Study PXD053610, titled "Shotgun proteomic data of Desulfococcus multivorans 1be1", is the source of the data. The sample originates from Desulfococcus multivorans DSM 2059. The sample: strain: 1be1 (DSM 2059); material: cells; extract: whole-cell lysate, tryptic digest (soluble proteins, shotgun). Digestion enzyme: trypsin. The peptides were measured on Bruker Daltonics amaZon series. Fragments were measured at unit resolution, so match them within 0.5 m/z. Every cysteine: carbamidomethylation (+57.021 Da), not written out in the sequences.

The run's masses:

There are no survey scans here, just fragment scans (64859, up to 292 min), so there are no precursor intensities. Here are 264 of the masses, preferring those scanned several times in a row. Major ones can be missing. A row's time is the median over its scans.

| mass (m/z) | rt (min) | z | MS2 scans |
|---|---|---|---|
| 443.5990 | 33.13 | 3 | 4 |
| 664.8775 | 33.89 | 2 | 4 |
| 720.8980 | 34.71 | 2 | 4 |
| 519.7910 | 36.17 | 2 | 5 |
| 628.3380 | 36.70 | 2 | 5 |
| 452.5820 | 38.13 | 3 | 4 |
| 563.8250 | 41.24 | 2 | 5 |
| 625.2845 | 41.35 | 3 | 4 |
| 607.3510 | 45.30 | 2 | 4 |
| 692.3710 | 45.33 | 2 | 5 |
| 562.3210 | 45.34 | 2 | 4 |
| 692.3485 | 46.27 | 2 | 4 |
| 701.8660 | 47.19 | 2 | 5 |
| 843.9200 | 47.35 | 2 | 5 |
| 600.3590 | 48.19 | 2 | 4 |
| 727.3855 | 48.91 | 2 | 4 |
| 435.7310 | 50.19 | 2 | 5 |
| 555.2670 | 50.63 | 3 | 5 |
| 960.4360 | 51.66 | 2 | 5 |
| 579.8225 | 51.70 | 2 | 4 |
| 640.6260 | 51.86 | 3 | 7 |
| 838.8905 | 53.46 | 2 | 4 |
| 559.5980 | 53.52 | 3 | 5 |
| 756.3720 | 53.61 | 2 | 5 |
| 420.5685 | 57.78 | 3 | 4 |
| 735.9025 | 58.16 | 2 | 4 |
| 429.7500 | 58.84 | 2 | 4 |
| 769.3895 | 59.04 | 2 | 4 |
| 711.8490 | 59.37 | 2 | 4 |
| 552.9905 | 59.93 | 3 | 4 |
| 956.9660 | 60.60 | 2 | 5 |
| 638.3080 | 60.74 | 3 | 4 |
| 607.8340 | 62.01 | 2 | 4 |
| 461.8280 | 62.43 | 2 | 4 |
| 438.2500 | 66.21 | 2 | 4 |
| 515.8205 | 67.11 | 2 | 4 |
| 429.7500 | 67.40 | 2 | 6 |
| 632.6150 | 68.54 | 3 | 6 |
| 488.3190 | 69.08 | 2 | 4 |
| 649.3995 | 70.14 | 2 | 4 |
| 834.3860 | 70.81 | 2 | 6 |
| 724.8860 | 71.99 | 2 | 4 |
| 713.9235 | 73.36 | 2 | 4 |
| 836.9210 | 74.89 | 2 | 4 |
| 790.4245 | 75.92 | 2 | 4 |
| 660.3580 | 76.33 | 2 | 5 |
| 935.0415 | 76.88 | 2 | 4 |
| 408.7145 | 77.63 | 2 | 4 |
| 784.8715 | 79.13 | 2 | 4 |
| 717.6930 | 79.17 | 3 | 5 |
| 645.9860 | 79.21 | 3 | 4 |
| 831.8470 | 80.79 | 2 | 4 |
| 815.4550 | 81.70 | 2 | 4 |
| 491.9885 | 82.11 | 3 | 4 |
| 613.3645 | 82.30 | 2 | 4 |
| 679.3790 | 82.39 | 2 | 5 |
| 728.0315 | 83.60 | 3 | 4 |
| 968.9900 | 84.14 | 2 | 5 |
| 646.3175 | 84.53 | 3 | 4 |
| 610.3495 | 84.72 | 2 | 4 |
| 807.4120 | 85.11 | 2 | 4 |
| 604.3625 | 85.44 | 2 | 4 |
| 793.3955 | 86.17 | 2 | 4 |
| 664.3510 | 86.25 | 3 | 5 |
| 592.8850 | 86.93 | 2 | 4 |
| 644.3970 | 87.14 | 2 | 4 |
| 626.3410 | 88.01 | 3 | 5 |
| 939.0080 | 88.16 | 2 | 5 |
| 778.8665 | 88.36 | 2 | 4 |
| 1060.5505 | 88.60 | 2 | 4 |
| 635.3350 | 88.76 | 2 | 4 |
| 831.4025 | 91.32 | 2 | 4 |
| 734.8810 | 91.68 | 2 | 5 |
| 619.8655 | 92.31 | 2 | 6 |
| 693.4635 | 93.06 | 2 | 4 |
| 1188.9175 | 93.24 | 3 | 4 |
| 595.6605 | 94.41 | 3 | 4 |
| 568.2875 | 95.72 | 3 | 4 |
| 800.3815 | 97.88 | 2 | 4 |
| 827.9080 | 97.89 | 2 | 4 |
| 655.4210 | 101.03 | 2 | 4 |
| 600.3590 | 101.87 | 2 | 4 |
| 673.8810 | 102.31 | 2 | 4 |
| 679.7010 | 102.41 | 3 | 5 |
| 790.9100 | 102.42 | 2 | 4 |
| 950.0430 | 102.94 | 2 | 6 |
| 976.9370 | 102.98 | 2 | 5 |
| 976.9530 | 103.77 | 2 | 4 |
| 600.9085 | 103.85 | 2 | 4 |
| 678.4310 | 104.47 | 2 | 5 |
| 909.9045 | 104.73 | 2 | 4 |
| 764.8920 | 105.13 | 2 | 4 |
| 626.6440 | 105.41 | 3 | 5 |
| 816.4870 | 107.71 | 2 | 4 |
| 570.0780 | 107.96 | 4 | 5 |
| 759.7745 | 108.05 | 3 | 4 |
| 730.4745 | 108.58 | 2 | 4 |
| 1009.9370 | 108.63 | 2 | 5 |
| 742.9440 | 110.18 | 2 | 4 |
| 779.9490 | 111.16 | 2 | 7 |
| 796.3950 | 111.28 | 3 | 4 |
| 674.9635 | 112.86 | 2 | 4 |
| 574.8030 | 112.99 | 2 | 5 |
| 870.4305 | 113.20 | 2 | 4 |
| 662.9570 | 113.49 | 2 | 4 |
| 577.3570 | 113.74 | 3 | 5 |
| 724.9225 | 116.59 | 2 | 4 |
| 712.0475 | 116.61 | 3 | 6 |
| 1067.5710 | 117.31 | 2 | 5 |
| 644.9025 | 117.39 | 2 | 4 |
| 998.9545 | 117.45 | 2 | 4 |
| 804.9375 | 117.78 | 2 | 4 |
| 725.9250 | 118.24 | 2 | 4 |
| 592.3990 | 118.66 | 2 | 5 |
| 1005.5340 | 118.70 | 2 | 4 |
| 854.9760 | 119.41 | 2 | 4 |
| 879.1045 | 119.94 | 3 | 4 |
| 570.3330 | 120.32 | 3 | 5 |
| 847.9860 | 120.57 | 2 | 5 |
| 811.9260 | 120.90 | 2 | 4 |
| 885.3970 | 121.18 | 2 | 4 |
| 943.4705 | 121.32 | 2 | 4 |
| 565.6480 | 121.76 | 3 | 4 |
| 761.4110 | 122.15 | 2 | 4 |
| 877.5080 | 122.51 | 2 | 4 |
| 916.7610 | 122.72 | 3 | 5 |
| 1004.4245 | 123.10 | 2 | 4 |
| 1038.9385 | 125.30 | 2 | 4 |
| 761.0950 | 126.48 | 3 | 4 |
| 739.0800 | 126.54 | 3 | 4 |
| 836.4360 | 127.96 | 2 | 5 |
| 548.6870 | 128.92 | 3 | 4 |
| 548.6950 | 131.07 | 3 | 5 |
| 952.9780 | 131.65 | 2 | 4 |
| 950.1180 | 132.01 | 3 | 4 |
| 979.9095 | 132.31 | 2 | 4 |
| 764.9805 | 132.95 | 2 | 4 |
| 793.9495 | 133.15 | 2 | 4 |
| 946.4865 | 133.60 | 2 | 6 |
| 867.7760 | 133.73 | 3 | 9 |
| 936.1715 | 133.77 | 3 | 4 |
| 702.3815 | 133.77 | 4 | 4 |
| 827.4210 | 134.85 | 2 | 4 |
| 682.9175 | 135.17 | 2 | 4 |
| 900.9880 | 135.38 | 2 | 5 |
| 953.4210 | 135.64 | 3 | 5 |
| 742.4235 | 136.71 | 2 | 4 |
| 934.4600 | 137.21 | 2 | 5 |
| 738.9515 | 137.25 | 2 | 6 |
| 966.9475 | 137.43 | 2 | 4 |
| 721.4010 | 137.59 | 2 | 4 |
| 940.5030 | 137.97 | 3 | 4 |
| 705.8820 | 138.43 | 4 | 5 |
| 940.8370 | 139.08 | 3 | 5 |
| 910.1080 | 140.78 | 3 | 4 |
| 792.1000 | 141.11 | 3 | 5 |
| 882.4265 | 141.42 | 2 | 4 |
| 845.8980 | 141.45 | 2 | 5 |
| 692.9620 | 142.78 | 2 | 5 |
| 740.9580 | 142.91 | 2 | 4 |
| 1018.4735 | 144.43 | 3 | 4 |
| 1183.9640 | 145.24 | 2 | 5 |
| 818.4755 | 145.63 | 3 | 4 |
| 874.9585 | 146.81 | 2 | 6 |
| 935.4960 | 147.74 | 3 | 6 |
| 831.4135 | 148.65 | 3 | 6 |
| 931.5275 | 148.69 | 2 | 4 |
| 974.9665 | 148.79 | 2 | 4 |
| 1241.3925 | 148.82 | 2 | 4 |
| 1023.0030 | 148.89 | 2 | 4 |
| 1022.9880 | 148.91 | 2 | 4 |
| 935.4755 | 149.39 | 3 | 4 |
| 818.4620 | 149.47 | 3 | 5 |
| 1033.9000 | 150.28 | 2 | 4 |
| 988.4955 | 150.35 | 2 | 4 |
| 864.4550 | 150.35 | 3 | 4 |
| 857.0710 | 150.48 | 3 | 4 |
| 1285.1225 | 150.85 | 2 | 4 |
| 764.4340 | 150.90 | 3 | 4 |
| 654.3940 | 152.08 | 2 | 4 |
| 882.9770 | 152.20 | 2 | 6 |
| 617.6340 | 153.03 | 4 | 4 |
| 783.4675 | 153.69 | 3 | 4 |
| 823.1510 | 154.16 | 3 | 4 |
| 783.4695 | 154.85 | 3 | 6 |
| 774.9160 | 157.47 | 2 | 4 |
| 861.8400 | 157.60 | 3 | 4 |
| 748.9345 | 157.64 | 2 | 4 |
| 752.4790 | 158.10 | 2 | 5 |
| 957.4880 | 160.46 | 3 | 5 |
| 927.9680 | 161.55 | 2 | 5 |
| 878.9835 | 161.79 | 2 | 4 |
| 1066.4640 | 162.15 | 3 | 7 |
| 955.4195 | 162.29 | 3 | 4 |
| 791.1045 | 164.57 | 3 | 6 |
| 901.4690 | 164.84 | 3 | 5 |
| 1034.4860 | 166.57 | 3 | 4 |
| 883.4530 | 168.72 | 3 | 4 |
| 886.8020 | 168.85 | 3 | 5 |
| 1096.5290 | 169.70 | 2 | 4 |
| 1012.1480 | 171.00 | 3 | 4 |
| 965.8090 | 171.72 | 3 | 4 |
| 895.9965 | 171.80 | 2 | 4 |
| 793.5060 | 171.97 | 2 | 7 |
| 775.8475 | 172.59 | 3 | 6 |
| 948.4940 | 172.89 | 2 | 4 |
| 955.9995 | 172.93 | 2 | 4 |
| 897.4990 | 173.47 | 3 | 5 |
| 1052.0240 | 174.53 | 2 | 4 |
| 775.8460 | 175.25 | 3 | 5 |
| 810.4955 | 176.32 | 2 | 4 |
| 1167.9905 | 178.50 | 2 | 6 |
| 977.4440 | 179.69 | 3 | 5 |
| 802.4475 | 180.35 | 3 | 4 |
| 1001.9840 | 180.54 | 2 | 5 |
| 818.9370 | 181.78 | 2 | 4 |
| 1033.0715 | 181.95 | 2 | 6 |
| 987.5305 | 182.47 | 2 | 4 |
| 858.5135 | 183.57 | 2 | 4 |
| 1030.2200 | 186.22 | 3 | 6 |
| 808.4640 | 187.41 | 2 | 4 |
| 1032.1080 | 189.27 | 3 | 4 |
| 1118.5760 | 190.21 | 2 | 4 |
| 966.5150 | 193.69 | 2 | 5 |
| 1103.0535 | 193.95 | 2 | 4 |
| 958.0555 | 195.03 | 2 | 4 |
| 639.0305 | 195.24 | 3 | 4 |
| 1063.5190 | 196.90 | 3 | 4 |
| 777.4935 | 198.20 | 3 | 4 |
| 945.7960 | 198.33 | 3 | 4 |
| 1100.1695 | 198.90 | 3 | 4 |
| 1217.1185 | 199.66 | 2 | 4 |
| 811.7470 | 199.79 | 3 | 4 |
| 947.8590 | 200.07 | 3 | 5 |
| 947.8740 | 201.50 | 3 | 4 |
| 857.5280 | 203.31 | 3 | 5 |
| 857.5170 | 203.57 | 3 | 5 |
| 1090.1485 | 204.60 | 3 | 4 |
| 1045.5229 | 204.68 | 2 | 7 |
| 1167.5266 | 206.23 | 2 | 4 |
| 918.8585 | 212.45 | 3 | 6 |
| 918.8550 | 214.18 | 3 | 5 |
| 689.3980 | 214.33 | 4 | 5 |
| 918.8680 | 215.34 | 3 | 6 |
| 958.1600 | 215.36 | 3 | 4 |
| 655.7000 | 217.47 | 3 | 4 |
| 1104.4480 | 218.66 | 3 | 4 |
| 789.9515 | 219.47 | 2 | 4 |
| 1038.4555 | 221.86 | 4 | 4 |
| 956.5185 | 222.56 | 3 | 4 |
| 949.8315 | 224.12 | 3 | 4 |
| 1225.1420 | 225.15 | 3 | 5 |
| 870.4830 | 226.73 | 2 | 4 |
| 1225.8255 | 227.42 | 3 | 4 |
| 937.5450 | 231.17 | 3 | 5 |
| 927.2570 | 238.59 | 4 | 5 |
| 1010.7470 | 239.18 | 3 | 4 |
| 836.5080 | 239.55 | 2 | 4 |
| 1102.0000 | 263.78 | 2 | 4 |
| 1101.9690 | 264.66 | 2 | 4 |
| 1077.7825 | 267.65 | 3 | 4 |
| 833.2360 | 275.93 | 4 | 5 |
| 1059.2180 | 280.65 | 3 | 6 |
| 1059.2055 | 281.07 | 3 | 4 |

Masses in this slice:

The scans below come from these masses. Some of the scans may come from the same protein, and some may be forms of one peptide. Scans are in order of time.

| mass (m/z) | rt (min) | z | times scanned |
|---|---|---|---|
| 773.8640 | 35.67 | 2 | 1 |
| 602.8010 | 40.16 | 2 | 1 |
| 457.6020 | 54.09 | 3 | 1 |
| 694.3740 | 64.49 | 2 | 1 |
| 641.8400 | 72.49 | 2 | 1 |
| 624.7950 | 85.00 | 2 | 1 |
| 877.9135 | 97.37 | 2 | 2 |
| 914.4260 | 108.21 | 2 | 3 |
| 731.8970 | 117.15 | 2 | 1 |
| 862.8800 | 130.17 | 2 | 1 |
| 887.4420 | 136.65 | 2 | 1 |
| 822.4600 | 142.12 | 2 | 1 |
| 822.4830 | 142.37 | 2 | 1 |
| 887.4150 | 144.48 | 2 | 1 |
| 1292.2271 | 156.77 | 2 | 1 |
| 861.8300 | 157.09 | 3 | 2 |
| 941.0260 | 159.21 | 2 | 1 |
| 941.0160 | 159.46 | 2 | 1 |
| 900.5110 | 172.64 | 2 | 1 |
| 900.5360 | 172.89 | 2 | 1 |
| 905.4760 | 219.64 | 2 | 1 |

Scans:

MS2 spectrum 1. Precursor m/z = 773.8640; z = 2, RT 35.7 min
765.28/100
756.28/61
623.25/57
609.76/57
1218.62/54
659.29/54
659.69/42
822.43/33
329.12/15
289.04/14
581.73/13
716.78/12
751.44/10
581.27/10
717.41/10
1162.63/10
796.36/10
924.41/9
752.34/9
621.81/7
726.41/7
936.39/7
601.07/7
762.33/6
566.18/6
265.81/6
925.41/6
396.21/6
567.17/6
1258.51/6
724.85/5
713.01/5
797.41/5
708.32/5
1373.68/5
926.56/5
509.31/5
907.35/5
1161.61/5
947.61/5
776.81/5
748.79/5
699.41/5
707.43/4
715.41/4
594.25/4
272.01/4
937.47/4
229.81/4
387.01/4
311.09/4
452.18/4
Peptide candidates:
1. NDVGPQNAQGGGYNR [0.99]
From: Single-stranded DNA-binding protein (dsmv_2891, S7TLS7)
Annotated peaks:
y6: 623.25
y12++: 609.76
y12: 1218.62
y13++: 659.29
y8: 822.43
b3: 329.12
y2: 289.04
y11++: 581.73
y14++: 716.78
y7: 751.44
b8: 796.36
b9: 924.41
y9: 936.39
y5: 566.18
b9 13C: 925.41
b13: 1258.51
b8 13C: 797.41
b7-NH3: 708.32
y4: 509.31
b9-NH3: 907.35
y11: 1161.61
b7-H2O: 707.43
b6-NH3: 594.25
y9 13C: 937.47
b3-H2O: 311.09
y3: 452.18

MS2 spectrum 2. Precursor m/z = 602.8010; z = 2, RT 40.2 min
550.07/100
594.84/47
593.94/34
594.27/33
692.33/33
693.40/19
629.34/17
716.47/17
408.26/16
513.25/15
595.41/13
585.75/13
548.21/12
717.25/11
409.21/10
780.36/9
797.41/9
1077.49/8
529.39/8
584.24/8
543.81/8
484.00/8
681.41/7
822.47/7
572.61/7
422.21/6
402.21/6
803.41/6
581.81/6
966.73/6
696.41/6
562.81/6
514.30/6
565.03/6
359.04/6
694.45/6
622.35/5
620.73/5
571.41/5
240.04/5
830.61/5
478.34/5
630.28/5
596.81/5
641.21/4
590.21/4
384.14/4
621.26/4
Peptide candidates:
1. [Gln->pyro-Glu]-QKGSEANVGGFK [0.80]
From: TerD domain-containing protein (dsmv_0124, S7V1M6), if the peptide is right
Annotated peaks:
precursor-H2O++: 593.94
y7: 692.33
y7 13C: 693.40
y4: 408.26
b5: 513.25
b8-NH3: 780.36
b8: 797.41
b6: 584.24
b7-NH3: 681.41
y8-H2O: 803.41
b5 13C: 514.30
b2: 240.04
b4: 384.14
y6: 621.26

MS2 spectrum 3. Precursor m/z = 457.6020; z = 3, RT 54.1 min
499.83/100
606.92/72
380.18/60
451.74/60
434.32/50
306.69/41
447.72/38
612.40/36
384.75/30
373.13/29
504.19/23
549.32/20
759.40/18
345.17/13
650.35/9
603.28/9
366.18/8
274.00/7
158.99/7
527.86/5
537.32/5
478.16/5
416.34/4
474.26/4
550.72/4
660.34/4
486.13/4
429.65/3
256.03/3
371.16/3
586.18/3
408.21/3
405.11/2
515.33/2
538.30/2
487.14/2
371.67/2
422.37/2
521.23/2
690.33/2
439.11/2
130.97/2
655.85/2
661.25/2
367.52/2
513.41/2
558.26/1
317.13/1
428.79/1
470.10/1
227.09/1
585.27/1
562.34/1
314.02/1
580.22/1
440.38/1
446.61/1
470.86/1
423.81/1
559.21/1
Peptide candidates:
1. ASDVMVRPVVAAR [0.99]
From: Transcriptional regulator, Rrf2 family (dsmv_2289, S7TVG4)
Annotated peaks:
y9++: 499.83
y11++: 606.92
b7++: 380.18
precursor-H2O+++: 451.74
y8++: 434.32
y6++: 306.69
y6: 612.40
y7++: 384.75
b4: 373.13
b5: 504.19
y10++: 549.32
b7: 759.40
a4: 345.17
y12++: 650.35
b6: 603.28
b3: 274.00
b10++: 527.86
b9++: 478.16
y4: 416.34
b5-H2O: 486.13
b3-H2O: 256.03
b7-H2O++: 371.16
y5: 515.33

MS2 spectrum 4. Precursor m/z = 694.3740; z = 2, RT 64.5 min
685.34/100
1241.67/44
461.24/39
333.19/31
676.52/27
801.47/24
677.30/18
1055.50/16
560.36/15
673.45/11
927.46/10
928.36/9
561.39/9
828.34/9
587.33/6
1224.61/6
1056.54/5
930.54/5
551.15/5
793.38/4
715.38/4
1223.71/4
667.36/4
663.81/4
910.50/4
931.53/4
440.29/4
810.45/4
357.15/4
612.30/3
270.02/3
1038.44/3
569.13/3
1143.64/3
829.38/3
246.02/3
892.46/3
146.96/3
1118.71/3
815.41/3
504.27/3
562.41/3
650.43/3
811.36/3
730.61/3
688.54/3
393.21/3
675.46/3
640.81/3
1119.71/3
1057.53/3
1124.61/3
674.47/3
Peptide candidates:
1. GPDSTEQIVQSVK [0.99]
From: Response regulator receiver protein (dsmv_0506, S7TGC7)
Annotated peaks:
precursor-H2O++: 685.34
b12: 1241.67
y4: 461.24
y3: 333.19
y7: 801.47
b10: 1055.50
y5: 560.36
y6: 673.45
b9: 927.46
b8: 828.34
b6: 587.33
b12-NH3: 1224.61
b10 13C: 1056.54
y8: 930.54
b7: 715.38
b12-H2O: 1223.71
b9-NH3: 910.50
b5-H2O: 440.29
b8-H2O: 810.45
b4: 357.15
b3: 270.02
b10-NH3: 1038.44
b8 13C: 829.38
y10: 1118.71
y10 13C: 1119.71
b11-H2O: 1124.61
y6 13C: 674.47

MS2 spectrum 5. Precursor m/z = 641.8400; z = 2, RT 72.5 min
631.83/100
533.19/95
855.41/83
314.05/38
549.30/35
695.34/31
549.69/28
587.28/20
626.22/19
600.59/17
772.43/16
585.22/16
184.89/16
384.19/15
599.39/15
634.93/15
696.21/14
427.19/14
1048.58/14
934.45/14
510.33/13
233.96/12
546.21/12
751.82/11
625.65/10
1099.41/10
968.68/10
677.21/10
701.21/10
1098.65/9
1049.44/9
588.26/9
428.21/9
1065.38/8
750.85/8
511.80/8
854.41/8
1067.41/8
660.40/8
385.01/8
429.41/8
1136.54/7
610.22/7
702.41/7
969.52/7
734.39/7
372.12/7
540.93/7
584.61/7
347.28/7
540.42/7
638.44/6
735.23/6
Peptide candidates:
1. LAEICGQYLSK as its M+1 isotope [0.99]
From: Single-stranded DNA-binding protein (dsmv_2891, S7TLS7)
Annotated peaks:
precursor-H2O++: 631.83
y7: 855.41
b3: 314.05
y9++: 549.30
y6: 695.34
b5: 587.28
b6-H2O: 626.22
b7: 772.43
b2: 184.89
y6 13C: 696.21
b4: 427.19
b9: 1048.58
y4: 510.33
y2: 233.96
y8: 968.68
b9 13C: 1049.44
b5 13C: 588.26
y8 13C: 969.52
y3: 347.28
y9-H2O++: 540.42
y5: 638.44

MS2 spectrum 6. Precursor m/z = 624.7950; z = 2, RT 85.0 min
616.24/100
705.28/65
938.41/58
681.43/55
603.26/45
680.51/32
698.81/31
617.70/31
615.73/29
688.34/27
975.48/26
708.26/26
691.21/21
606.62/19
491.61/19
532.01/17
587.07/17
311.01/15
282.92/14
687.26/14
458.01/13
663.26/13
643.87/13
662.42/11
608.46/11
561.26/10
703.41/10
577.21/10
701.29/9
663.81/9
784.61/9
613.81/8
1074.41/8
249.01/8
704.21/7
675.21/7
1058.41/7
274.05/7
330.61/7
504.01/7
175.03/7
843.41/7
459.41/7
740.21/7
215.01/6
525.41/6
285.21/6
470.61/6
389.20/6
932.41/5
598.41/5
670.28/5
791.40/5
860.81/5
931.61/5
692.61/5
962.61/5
Peptide candidates:
1. FYFETGDDVR [0.99]
From: Transcription termination/antitermination protein NusG (nusG, S7T7J9)
Annotated peaks:
precursor-H2O++: 616.24
y8: 938.41
b5: 688.34
b8: 975.48
b4: 587.07
b2: 311.01
b3: 458.01
y6: 662.42
y5: 561.26
b9: 1074.41
y2: 274.05
y1: 175.03
y3: 389.20
b5-H2O: 670.28
y7: 791.40

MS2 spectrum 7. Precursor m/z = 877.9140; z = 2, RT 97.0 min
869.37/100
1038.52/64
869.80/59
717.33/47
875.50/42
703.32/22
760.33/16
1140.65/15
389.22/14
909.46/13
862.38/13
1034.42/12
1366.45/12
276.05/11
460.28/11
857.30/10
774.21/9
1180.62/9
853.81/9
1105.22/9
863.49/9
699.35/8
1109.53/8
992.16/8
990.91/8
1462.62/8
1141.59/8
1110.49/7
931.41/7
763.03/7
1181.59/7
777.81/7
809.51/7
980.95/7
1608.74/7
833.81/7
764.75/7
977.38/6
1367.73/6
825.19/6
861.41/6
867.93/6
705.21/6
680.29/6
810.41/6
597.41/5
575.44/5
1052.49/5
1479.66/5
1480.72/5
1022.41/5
Peptide candidates:
1. AGFAVEAAYN[Deamidated]GNEALEK [0.99]
From: Response regulator receiver protein (dsmv_0506, S7TGC7)
Annotated peaks:
precursor-H2O++: 869.37
y9: 1038.52
precursor-NH3++: 869.80
b8: 717.33
y8: 875.50
y6: 703.32
y7: 760.33
y3: 389.22
b9-H2O: 862.38
b11-H2O: 1034.42
b14: 1366.45
y2 or b3: 276.05
y4: 460.28
y8-H2O: 857.30
y11: 1180.62
b9-H2O 13C: 863.49
b8-H2O: 699.35
y10: 1109.53
y11 13C: 1181.59
b10-H2O: 977.38
b6: 575.44
b11: 1052.49

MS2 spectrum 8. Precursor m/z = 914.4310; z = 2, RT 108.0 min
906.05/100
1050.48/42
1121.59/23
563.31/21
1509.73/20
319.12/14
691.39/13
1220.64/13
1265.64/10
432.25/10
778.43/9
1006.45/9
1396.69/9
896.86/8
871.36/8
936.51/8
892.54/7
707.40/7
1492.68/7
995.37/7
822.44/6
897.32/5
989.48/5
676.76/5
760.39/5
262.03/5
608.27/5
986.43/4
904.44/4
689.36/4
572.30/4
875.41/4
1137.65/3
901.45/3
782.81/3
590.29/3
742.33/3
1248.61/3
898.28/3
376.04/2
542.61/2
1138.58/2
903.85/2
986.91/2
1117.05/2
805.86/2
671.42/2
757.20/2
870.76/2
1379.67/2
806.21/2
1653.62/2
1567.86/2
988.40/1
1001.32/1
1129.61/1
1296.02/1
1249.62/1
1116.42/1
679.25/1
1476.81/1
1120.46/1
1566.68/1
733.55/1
Peptide candidates:
1. YTTEIVANNMQMLGSR [0.99]
From: Single-stranded DNA-binding protein (dsmv_2891, S7TLS7)
Annotated peaks:
y9: 1050.48
y10: 1121.59
y5: 563.31
b13: 1509.73
y3: 319.12
y6: 691.39
y11: 1220.64
b11: 1265.64
y4: 432.25
b7: 778.43
b9: 1006.45
b12: 1396.69
y8: 936.51
b8: 892.54
b6: 707.40
b13-NH3: 1492.68
y7: 822.44
b9-NH3: 989.48
b7-H2O: 760.39
b5: 608.27
b6-H2O: 689.36
b8-NH3: 875.41
b10: 1137.65
b5-H2O: 590.29
b11-NH3: 1248.61
b10 13C: 1138.58
b12-NH3: 1379.67
b11-NH3 13C: 1249.62

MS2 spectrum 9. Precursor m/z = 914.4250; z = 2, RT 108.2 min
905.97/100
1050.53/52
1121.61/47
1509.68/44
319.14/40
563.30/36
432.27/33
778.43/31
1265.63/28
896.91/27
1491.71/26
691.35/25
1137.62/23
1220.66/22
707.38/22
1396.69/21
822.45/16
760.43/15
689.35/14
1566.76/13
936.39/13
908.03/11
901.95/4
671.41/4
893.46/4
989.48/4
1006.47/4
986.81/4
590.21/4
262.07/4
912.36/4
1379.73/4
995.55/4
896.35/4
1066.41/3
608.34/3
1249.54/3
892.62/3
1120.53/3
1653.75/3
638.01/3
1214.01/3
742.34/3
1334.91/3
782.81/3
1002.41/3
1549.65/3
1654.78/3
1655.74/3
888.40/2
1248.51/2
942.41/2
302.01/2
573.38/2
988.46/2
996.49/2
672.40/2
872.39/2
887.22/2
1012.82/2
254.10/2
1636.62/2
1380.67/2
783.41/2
The same precursor as scan 8 and at about the same time. The peaks in common include scan 8's y4, y5, y6, y7, y8, y9, y10 and y11.
Peptide candidates:
1. YTTEIVANNMQMLGSR [0.99]
From: Single-stranded DNA-binding protein (dsmv_2891, S7TLS7)
Annotated peaks:
y9: 1050.53
y10: 1121.61
b13: 1509.68
y3: 319.14
y5: 563.30
y4: 432.27
b7: 778.43
b11: 1265.63
b13-H2O: 1491.71
y6: 691.35
b10: 1137.62
y11: 1220.66
b6: 707.38
b12: 1396.69
y7: 822.45
b7-H2O: 760.43
b6-H2O: 689.35
b14: 1566.76
y8: 936.39
b9-NH3: 989.48
b9: 1006.47
b5-H2O: 590.21
y2: 262.07
b12-NH3: 1379.73
b5: 608.34
b10-NH3: 1120.53
b15: 1653.75
b14-NH3: 1549.65
b15 13C: 1654.78
b11-NH3: 1248.51
b9-H2O: 988.46
b12-NH3 13C: 1380.67

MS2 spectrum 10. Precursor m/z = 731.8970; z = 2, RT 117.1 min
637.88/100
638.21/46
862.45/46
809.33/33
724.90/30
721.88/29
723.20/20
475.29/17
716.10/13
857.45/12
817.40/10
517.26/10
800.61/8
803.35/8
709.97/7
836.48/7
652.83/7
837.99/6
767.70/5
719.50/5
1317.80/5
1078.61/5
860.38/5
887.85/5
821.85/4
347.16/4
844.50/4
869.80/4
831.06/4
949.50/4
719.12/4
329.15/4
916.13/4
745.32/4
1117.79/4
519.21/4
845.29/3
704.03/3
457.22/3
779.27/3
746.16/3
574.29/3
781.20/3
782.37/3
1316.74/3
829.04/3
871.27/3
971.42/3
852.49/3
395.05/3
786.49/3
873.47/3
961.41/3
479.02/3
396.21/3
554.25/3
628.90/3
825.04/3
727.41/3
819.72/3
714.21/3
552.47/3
Peptide candidates:
1. STPVELDFVQVTK [0.99]
From: Transcription termination/antitermination protein NusG (nusG, S7T7J9)
Annotated peaks:
y11++: 637.88
precursor-H2O++: 723.20
y4: 475.29
y7: 836.48
y9: 1078.61
y3: 347.16
y8: 949.50
y3-H2O: 329.15
y4-H2O: 457.22
y5: 574.29
b12: 1316.74

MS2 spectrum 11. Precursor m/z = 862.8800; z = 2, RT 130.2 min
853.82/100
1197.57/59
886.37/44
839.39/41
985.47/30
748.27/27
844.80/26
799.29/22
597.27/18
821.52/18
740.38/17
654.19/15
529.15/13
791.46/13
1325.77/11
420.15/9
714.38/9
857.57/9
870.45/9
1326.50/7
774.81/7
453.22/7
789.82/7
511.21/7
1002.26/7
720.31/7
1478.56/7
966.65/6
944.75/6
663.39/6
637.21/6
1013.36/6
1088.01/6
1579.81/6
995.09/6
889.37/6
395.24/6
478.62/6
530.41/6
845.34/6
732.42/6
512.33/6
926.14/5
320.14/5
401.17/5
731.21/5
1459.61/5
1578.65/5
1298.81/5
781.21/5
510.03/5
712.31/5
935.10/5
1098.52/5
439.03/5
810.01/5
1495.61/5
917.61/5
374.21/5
Peptide candidates:
1. FDGFCIVSSDSDFTK [0.99]
From: NYN domain, limkain-b1-type (dsmv_2011, S7VAN5)
Annotated peaks:
precursor-H2O++: 853.82
b11-H2O: 1197.57
y8: 886.37
b7: 839.39
y9: 985.47
y7: 799.29
y5: 597.27
b7-H2O: 821.52
b6: 740.38
b9: 1013.36
b14 13C: 1579.81
y3: 395.24
b3: 320.14
b13-H2O: 1459.61
b14: 1578.65
y10: 1098.52

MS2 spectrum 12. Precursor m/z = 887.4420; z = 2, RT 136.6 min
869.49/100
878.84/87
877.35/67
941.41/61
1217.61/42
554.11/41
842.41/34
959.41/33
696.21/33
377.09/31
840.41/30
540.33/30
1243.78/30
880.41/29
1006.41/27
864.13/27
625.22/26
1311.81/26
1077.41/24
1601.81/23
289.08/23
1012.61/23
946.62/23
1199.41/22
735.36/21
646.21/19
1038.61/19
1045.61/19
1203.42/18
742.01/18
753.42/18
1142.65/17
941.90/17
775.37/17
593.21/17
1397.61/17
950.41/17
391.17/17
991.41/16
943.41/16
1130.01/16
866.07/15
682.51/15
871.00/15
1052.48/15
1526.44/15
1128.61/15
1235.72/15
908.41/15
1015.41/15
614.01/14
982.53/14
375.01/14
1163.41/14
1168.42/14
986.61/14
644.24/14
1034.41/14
Peptide candidates:
1. WTTAADFDLAAAYETK [0.99]
From: TerD domain-containing protein (dsmv_0124, S7V1M6)
Annotated peaks:
precursor-H2O++: 878.84
y3: 377.09
y4: 540.33
y11: 1243.78
a8: 880.41
b6: 646.21
y7: 753.42
b7-H2O: 775.37
b13: 1397.61
y6: 682.51
y10: 1128.61
b8: 908.41
b11: 1163.41

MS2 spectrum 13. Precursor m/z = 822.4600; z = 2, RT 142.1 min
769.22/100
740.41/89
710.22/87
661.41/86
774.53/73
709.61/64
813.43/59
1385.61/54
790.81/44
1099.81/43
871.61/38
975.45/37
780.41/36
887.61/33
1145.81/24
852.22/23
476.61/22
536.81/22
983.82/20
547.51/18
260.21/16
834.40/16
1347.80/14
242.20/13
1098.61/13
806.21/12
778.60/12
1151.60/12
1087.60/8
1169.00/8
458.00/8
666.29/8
Peptide candidates:
1. ILADSGLSLINATDLK [0.99]
From: Succinate--CoA ligase [ADP-forming] subunit beta (sucC, S7TYN2)
Annotated peaks:
y6: 661.41
y7: 774.53
y14++: 709.61
precursor-H2O++: 813.43
y8: 887.61
y4: 476.61
b10: 983.82
y5: 547.51
y2: 260.21
y2-H2O: 242.20
b12-NH3: 1151.60
y10: 1087.60
b12: 1169.00

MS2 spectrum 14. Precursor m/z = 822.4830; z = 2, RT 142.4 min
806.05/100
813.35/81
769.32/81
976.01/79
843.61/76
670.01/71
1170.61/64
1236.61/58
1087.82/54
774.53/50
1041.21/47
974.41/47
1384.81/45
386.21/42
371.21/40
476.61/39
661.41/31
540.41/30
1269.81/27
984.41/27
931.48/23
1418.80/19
The same precursor as scan 13 and at about the same time. Recurring here: scan 13's y4, y6, y7 and y10.
Peptide candidates:
1. ILADSGLSLINATDLK [0.90]
From: Succinate--CoA ligase [ADP-forming] subunit beta (sucC, S7TYN2)
Annotated peaks:
precursor-H2O++: 813.35
y10: 1087.82
y7: 774.53
y9: 974.41
b14: 1384.81
y4: 476.61
y6: 661.41
b13: 1269.81

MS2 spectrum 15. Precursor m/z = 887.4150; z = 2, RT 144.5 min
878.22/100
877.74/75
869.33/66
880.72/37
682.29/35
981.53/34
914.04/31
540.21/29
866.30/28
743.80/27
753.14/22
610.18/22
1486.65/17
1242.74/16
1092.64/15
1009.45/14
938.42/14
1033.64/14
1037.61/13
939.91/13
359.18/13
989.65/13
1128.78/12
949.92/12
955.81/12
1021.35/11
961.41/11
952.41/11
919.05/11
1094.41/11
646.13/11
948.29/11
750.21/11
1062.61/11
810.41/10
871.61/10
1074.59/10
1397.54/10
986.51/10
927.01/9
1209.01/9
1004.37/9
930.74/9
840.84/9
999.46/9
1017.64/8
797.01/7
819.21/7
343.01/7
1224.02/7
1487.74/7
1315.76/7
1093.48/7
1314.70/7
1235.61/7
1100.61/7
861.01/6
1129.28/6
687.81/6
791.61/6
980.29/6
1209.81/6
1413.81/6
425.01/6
The same precursor as scan 12, but 8 min later. Shared peaks include scan 12's b6, b13, y4, y6 and y7.
Peptide candidates:
1. WTTAADFDLAAAYETK [0.99]
From: TerD domain-containing protein (dsmv_0124, S7V1M6)
Annotated peaks:
precursor-H2O++: 878.22
y6: 682.29
y9: 981.53
y4: 540.21
y8: 866.30
y14++: 743.80
y7: 753.14
y14: 1486.65
b10: 1092.64
y3-H2O: 359.18
b9: 1021.35
b6: 646.13
b10-H2O: 1074.59
b13: 1397.54
y14 13C: 1487.74
y12 13C: 1315.76
b10 13C: 1093.48
y12: 1314.70

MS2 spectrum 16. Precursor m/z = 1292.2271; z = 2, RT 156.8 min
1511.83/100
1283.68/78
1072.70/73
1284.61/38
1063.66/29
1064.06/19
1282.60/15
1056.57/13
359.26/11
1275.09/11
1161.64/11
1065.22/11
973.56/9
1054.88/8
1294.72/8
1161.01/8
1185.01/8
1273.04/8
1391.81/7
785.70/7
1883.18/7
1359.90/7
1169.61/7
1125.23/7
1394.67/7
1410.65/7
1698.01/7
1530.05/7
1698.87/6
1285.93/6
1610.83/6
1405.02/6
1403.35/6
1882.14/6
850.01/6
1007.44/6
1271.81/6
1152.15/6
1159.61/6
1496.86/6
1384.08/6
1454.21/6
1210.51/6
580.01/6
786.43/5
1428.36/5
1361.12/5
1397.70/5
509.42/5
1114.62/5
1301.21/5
Peptide candidates:
1. ITAGDIMSPKPITADVSTPLTDIVK [0.90]
From: Transcriptional regulator, Rrf2 family (dsmv_2289, S7TVG4)
Annotated peaks:
b15: 1511.83
precursor-H2O++: 1283.68
y10: 1072.70
y20++: 1063.66
y3: 359.26
y9: 973.56
y18 13C: 1883.18
y13: 1359.90
b16: 1610.83
y18: 1882.14
y19++: 1007.44

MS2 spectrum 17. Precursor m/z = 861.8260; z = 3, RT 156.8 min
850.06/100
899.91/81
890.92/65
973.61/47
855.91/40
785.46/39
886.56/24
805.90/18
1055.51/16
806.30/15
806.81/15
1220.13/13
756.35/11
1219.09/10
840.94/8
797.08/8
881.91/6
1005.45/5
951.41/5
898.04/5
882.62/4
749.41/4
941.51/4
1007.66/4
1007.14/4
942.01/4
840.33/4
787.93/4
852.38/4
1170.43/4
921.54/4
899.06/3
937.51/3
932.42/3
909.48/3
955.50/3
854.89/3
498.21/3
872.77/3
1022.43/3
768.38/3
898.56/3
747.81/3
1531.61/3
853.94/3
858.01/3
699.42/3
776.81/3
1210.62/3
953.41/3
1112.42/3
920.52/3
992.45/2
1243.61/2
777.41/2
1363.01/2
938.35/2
Peptide candidates:
1. ITAGDIMSPKPITADVSTPLTDIVK [0.90]
From: Transcriptional regulator, Rrf2 family (dsmv_2289, S7TVG4)
Annotated peaks:
b18++: 899.91
b18-H2O++: 890.92
y9: 973.61
precursor-H2O+++: 855.91
y7: 785.46
y8 or b9: 886.56
b16++: 805.90
b21++ or y10-NH3: 1055.51
b15++: 756.35
b24++: 1219.09
y17++: 898.04
y18++: 941.51
y19++: 1007.14
y9-H2O: 955.50

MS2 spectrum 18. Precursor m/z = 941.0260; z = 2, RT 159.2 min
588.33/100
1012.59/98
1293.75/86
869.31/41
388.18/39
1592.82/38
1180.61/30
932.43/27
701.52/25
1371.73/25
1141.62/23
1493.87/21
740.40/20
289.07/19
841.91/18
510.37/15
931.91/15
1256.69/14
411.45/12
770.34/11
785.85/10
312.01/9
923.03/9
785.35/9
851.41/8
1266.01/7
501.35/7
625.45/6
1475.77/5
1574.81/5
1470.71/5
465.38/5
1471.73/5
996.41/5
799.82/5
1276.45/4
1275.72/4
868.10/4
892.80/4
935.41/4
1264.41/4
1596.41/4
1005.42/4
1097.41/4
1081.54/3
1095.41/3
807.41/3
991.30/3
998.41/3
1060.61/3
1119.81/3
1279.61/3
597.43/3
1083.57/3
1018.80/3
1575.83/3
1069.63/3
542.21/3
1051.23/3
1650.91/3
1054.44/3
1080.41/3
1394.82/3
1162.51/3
Peptide candidates:
1. VVLVVDDEPDVISIVGGR [0.99]
From: Response regulator receiver protein (dsmv_0506, S7TGC7)
Annotated peaks:
y6: 588.33
y10: 1012.59
b12: 1293.75
b8: 869.31
y4: 388.18
b15: 1592.82
b11: 1180.61
y7: 701.52
y13: 1371.73
y11: 1141.62
b14: 1493.87
b7: 740.40
y3: 289.07
y16++: 841.91
b5: 510.37
precursor-H2O++: 931.91
y12: 1256.69
b4: 411.45
y15++: 785.85
b3: 312.01
b8-H2O: 851.41
y5: 501.35
b6: 625.45
b14-H2O: 1475.77
b15-H2O: 1574.81
y14: 1470.71
y14 13C: 1471.73
b12-H2O: 1275.72
b10: 1081.54
a6: 597.43
b15-H2O 13C: 1575.83
b11-H2O: 1162.51

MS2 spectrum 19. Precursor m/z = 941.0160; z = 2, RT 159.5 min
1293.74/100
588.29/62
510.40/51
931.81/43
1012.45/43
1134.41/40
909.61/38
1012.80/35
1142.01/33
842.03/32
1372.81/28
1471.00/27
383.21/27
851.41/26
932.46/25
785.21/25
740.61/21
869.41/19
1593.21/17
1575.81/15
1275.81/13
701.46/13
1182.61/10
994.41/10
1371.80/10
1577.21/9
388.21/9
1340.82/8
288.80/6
Same precursor as scan 18 and at about the same time. Recurring here: scan 18's y4, y6, y7, y10, y11, y13, y14 and y16++.
Peptide candidates:
1. VVLVVDDEPDVISIVGGR [0.99]
From: Response regulator receiver protein (dsmv_0506, S7TGC7)
Annotated peaks:
b12: 1293.74
y6: 588.29
b5: 510.40
precursor-H2O++: 931.81
y10: 1012.45
y11: 1142.01
y16++: 842.03
y14: 1471.00
a4: 383.21
b8-H2O: 851.41
b7: 740.61
b8: 869.41
b15: 1593.21
b12-H2O: 1275.81
y7: 701.46
y13: 1371.80
y4: 388.21

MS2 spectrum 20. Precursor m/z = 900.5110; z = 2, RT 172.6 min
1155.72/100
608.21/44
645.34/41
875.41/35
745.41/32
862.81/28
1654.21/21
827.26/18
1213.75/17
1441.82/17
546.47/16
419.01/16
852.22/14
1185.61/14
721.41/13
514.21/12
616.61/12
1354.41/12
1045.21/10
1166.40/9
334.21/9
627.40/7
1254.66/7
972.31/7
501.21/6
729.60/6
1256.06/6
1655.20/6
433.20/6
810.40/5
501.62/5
Peptide candidates:
1. FGEIVVPTEQIVELVK [0.99]
From: Transcription termination/antitermination protein NusG (nusG, S7T7J9)
Annotated peaks:
y10: 1155.72
b6: 645.34
b15: 1654.21
y15++: 827.26
b11: 1213.75
b13: 1441.82
b5: 546.47
a11: 1185.61
b3: 334.21
b6-H2O: 627.40
y11: 1254.66
b9: 972.31
b15 13C: 1655.20
y7-H2O: 810.40

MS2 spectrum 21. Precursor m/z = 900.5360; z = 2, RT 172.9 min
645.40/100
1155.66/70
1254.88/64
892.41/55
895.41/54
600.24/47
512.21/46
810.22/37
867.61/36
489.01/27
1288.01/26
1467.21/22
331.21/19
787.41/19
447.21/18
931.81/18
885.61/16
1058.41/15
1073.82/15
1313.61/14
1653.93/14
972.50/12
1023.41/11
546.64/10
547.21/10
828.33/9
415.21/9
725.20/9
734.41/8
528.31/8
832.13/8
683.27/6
The same precursor as scan 20 and at about the same time. Shared peaks include that scan's b6, b9, b15, y10 and y11.
Peptide candidates:
1. FGEIVVPTEQIVELVK [0.90]
From: Transcription termination/antitermination protein NusG (nusG, S7T7J9)
Annotated peaks:
b6: 645.40
y10: 1155.66
y11: 1254.88
precursor-NH3++: 892.41
b4: 447.21
b15: 1653.93
b9: 972.50
y13-H2O++: 725.20
y13++: 734.41
b5-H2O: 528.31
y6-NH3: 683.27

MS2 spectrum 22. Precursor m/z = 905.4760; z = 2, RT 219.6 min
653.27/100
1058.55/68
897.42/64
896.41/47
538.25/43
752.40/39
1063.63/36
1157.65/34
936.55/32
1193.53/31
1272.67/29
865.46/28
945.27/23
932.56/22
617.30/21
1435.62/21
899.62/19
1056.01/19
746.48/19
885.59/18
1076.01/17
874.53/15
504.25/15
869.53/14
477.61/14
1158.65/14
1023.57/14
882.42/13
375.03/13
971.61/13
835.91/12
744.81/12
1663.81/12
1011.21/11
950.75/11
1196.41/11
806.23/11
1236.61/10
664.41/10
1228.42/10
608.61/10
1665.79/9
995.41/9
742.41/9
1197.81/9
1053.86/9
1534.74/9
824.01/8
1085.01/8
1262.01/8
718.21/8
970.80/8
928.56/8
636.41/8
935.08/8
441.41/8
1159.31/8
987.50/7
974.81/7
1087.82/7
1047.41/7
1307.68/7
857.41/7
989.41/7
Peptide candidates:
1. LGFADIEQAIVDYVEK [0.99]
From: Dihydrolipoyllysine-residue succinyltransferase component of 2-oxoglutarate dehydrogenase complex (dsmv_0072, S7U0N4)
Annotated peaks:
y5: 653.27
b10: 1058.55
precursor-NH3++: 897.42
precursor-H2O++: 896.41
y4: 538.25
y6: 752.40
b11: 1157.65
y8: 936.55
y10: 1193.53
b12: 1272.67
y7: 865.46
b6: 617.30
b13: 1435.62
b7: 746.48
b8: 874.53
b5: 504.25
b11 13C: 1158.65
b15: 1663.81
b14: 1534.74
b9-NH3: 928.56
y5-NH3: 636.41
y9-NH3: 1047.41
b8-NH3: 857.41

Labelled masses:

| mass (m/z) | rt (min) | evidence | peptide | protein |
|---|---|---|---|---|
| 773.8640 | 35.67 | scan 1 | NDVGPQNAQGGGYNR | Single-stranded DNA-binding protein (S7TLS7) |
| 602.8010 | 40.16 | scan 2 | [Gln->pyro-Glu]-QKGSEANVGGFK (uncertain) | TerD domain-containing protein (S7V1M6), if the peptide is right |
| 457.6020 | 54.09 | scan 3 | ASDVMVRPVVAAR | Transcriptional regulator, Rrf2 family (S7TVG4) |
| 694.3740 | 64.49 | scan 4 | GPDSTEQIVQSVK | Response regulator receiver protein (S7TGC7) |
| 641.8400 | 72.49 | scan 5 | LAEICGQYLSK as its M+1 isotope | Single-stranded DNA-binding protein (S7TLS7) |
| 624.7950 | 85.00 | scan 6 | FYFETGDDVR | nusG |
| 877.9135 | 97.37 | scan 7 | AGFAVEAAYN[Deamidated]GNEALEK | Response regulator receiver protein (S7TGC7) |
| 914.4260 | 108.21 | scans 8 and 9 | YTTEIVANNMQMLGSR | Single-stranded DNA-binding protein (S7TLS7) |
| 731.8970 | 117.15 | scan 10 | STPVELDFVQVTK | nusG |
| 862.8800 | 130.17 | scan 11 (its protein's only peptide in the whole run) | FDGFCIVSSDSDFTK | NYN domain, limkain-b1-type (S7VAN5) (rests on one peptide) |
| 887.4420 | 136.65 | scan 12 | WTTAADFDLAAAYETK | TerD domain-containing protein (S7V1M6) |
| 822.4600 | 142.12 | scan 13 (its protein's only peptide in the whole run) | ILADSGLSLINATDLK | sucC (rests on one peptide) |
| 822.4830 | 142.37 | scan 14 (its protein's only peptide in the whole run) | ILADSGLSLINATDLK | sucC (rests on one peptide) |
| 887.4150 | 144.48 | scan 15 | WTTAADFDLAAAYETK | TerD domain-containing protein (S7V1M6) |
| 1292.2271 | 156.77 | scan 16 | ITAGDIMSPKPITADVSTPLTDIVK | Transcriptional regulator, Rrf2 family (S7TVG4) |
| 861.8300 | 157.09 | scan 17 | ITAGDIMSPKPITADVSTPLTDIVK | Transcriptional regulator, Rrf2 family (S7TVG4) |
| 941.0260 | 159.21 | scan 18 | VVLVVDDEPDVISIVGGR | Response regulator receiver protein (S7TGC7) |
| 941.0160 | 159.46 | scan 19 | VVLVVDDEPDVISIVGGR | Response regulator receiver protein (S7TGC7) |
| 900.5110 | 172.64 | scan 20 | FGEIVVPTEQIVELVK | nusG |
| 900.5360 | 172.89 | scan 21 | FGEIVVPTEQIVELVK | nusG |
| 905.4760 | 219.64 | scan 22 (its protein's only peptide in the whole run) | LGFADIEQAIVDYVEK | Dihydrolipoyllysine-residue succinyltransferase component of 2-oxoglutarate dehydrogenase complex (S7U0N4) (rests on one peptide) |

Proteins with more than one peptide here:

- Scans 1, 5, 8 and 9: 3 peptides of Single-stranded DNA-binding protein (dsmv_2891, S7TLS7). These scans cover residues 62-72 and 96-126 of its 193 residues.
- Scans 3, 16 and 17: 2 peptides of Transcriptional regulator, Rrf2 family (dsmv_2289, S7TVG4). These scans cover residues 6-18 and 69-93 of its 133 residues.
- Scans 4, 7, 18 and 19: 3 peptides of Response regulator receiver protein (dsmv_0506, S7TGC7). These scans cover residues 5-22, 26-42 and 112-124 of its 128 residues.
- Scans 6, 10, 20 and 21: 3 peptides of Transcription termination/antitermination protein NusG (nusG, S7T7J9). These scans cover residues 35-50, 121-130 and 163-175 of its 176 residues.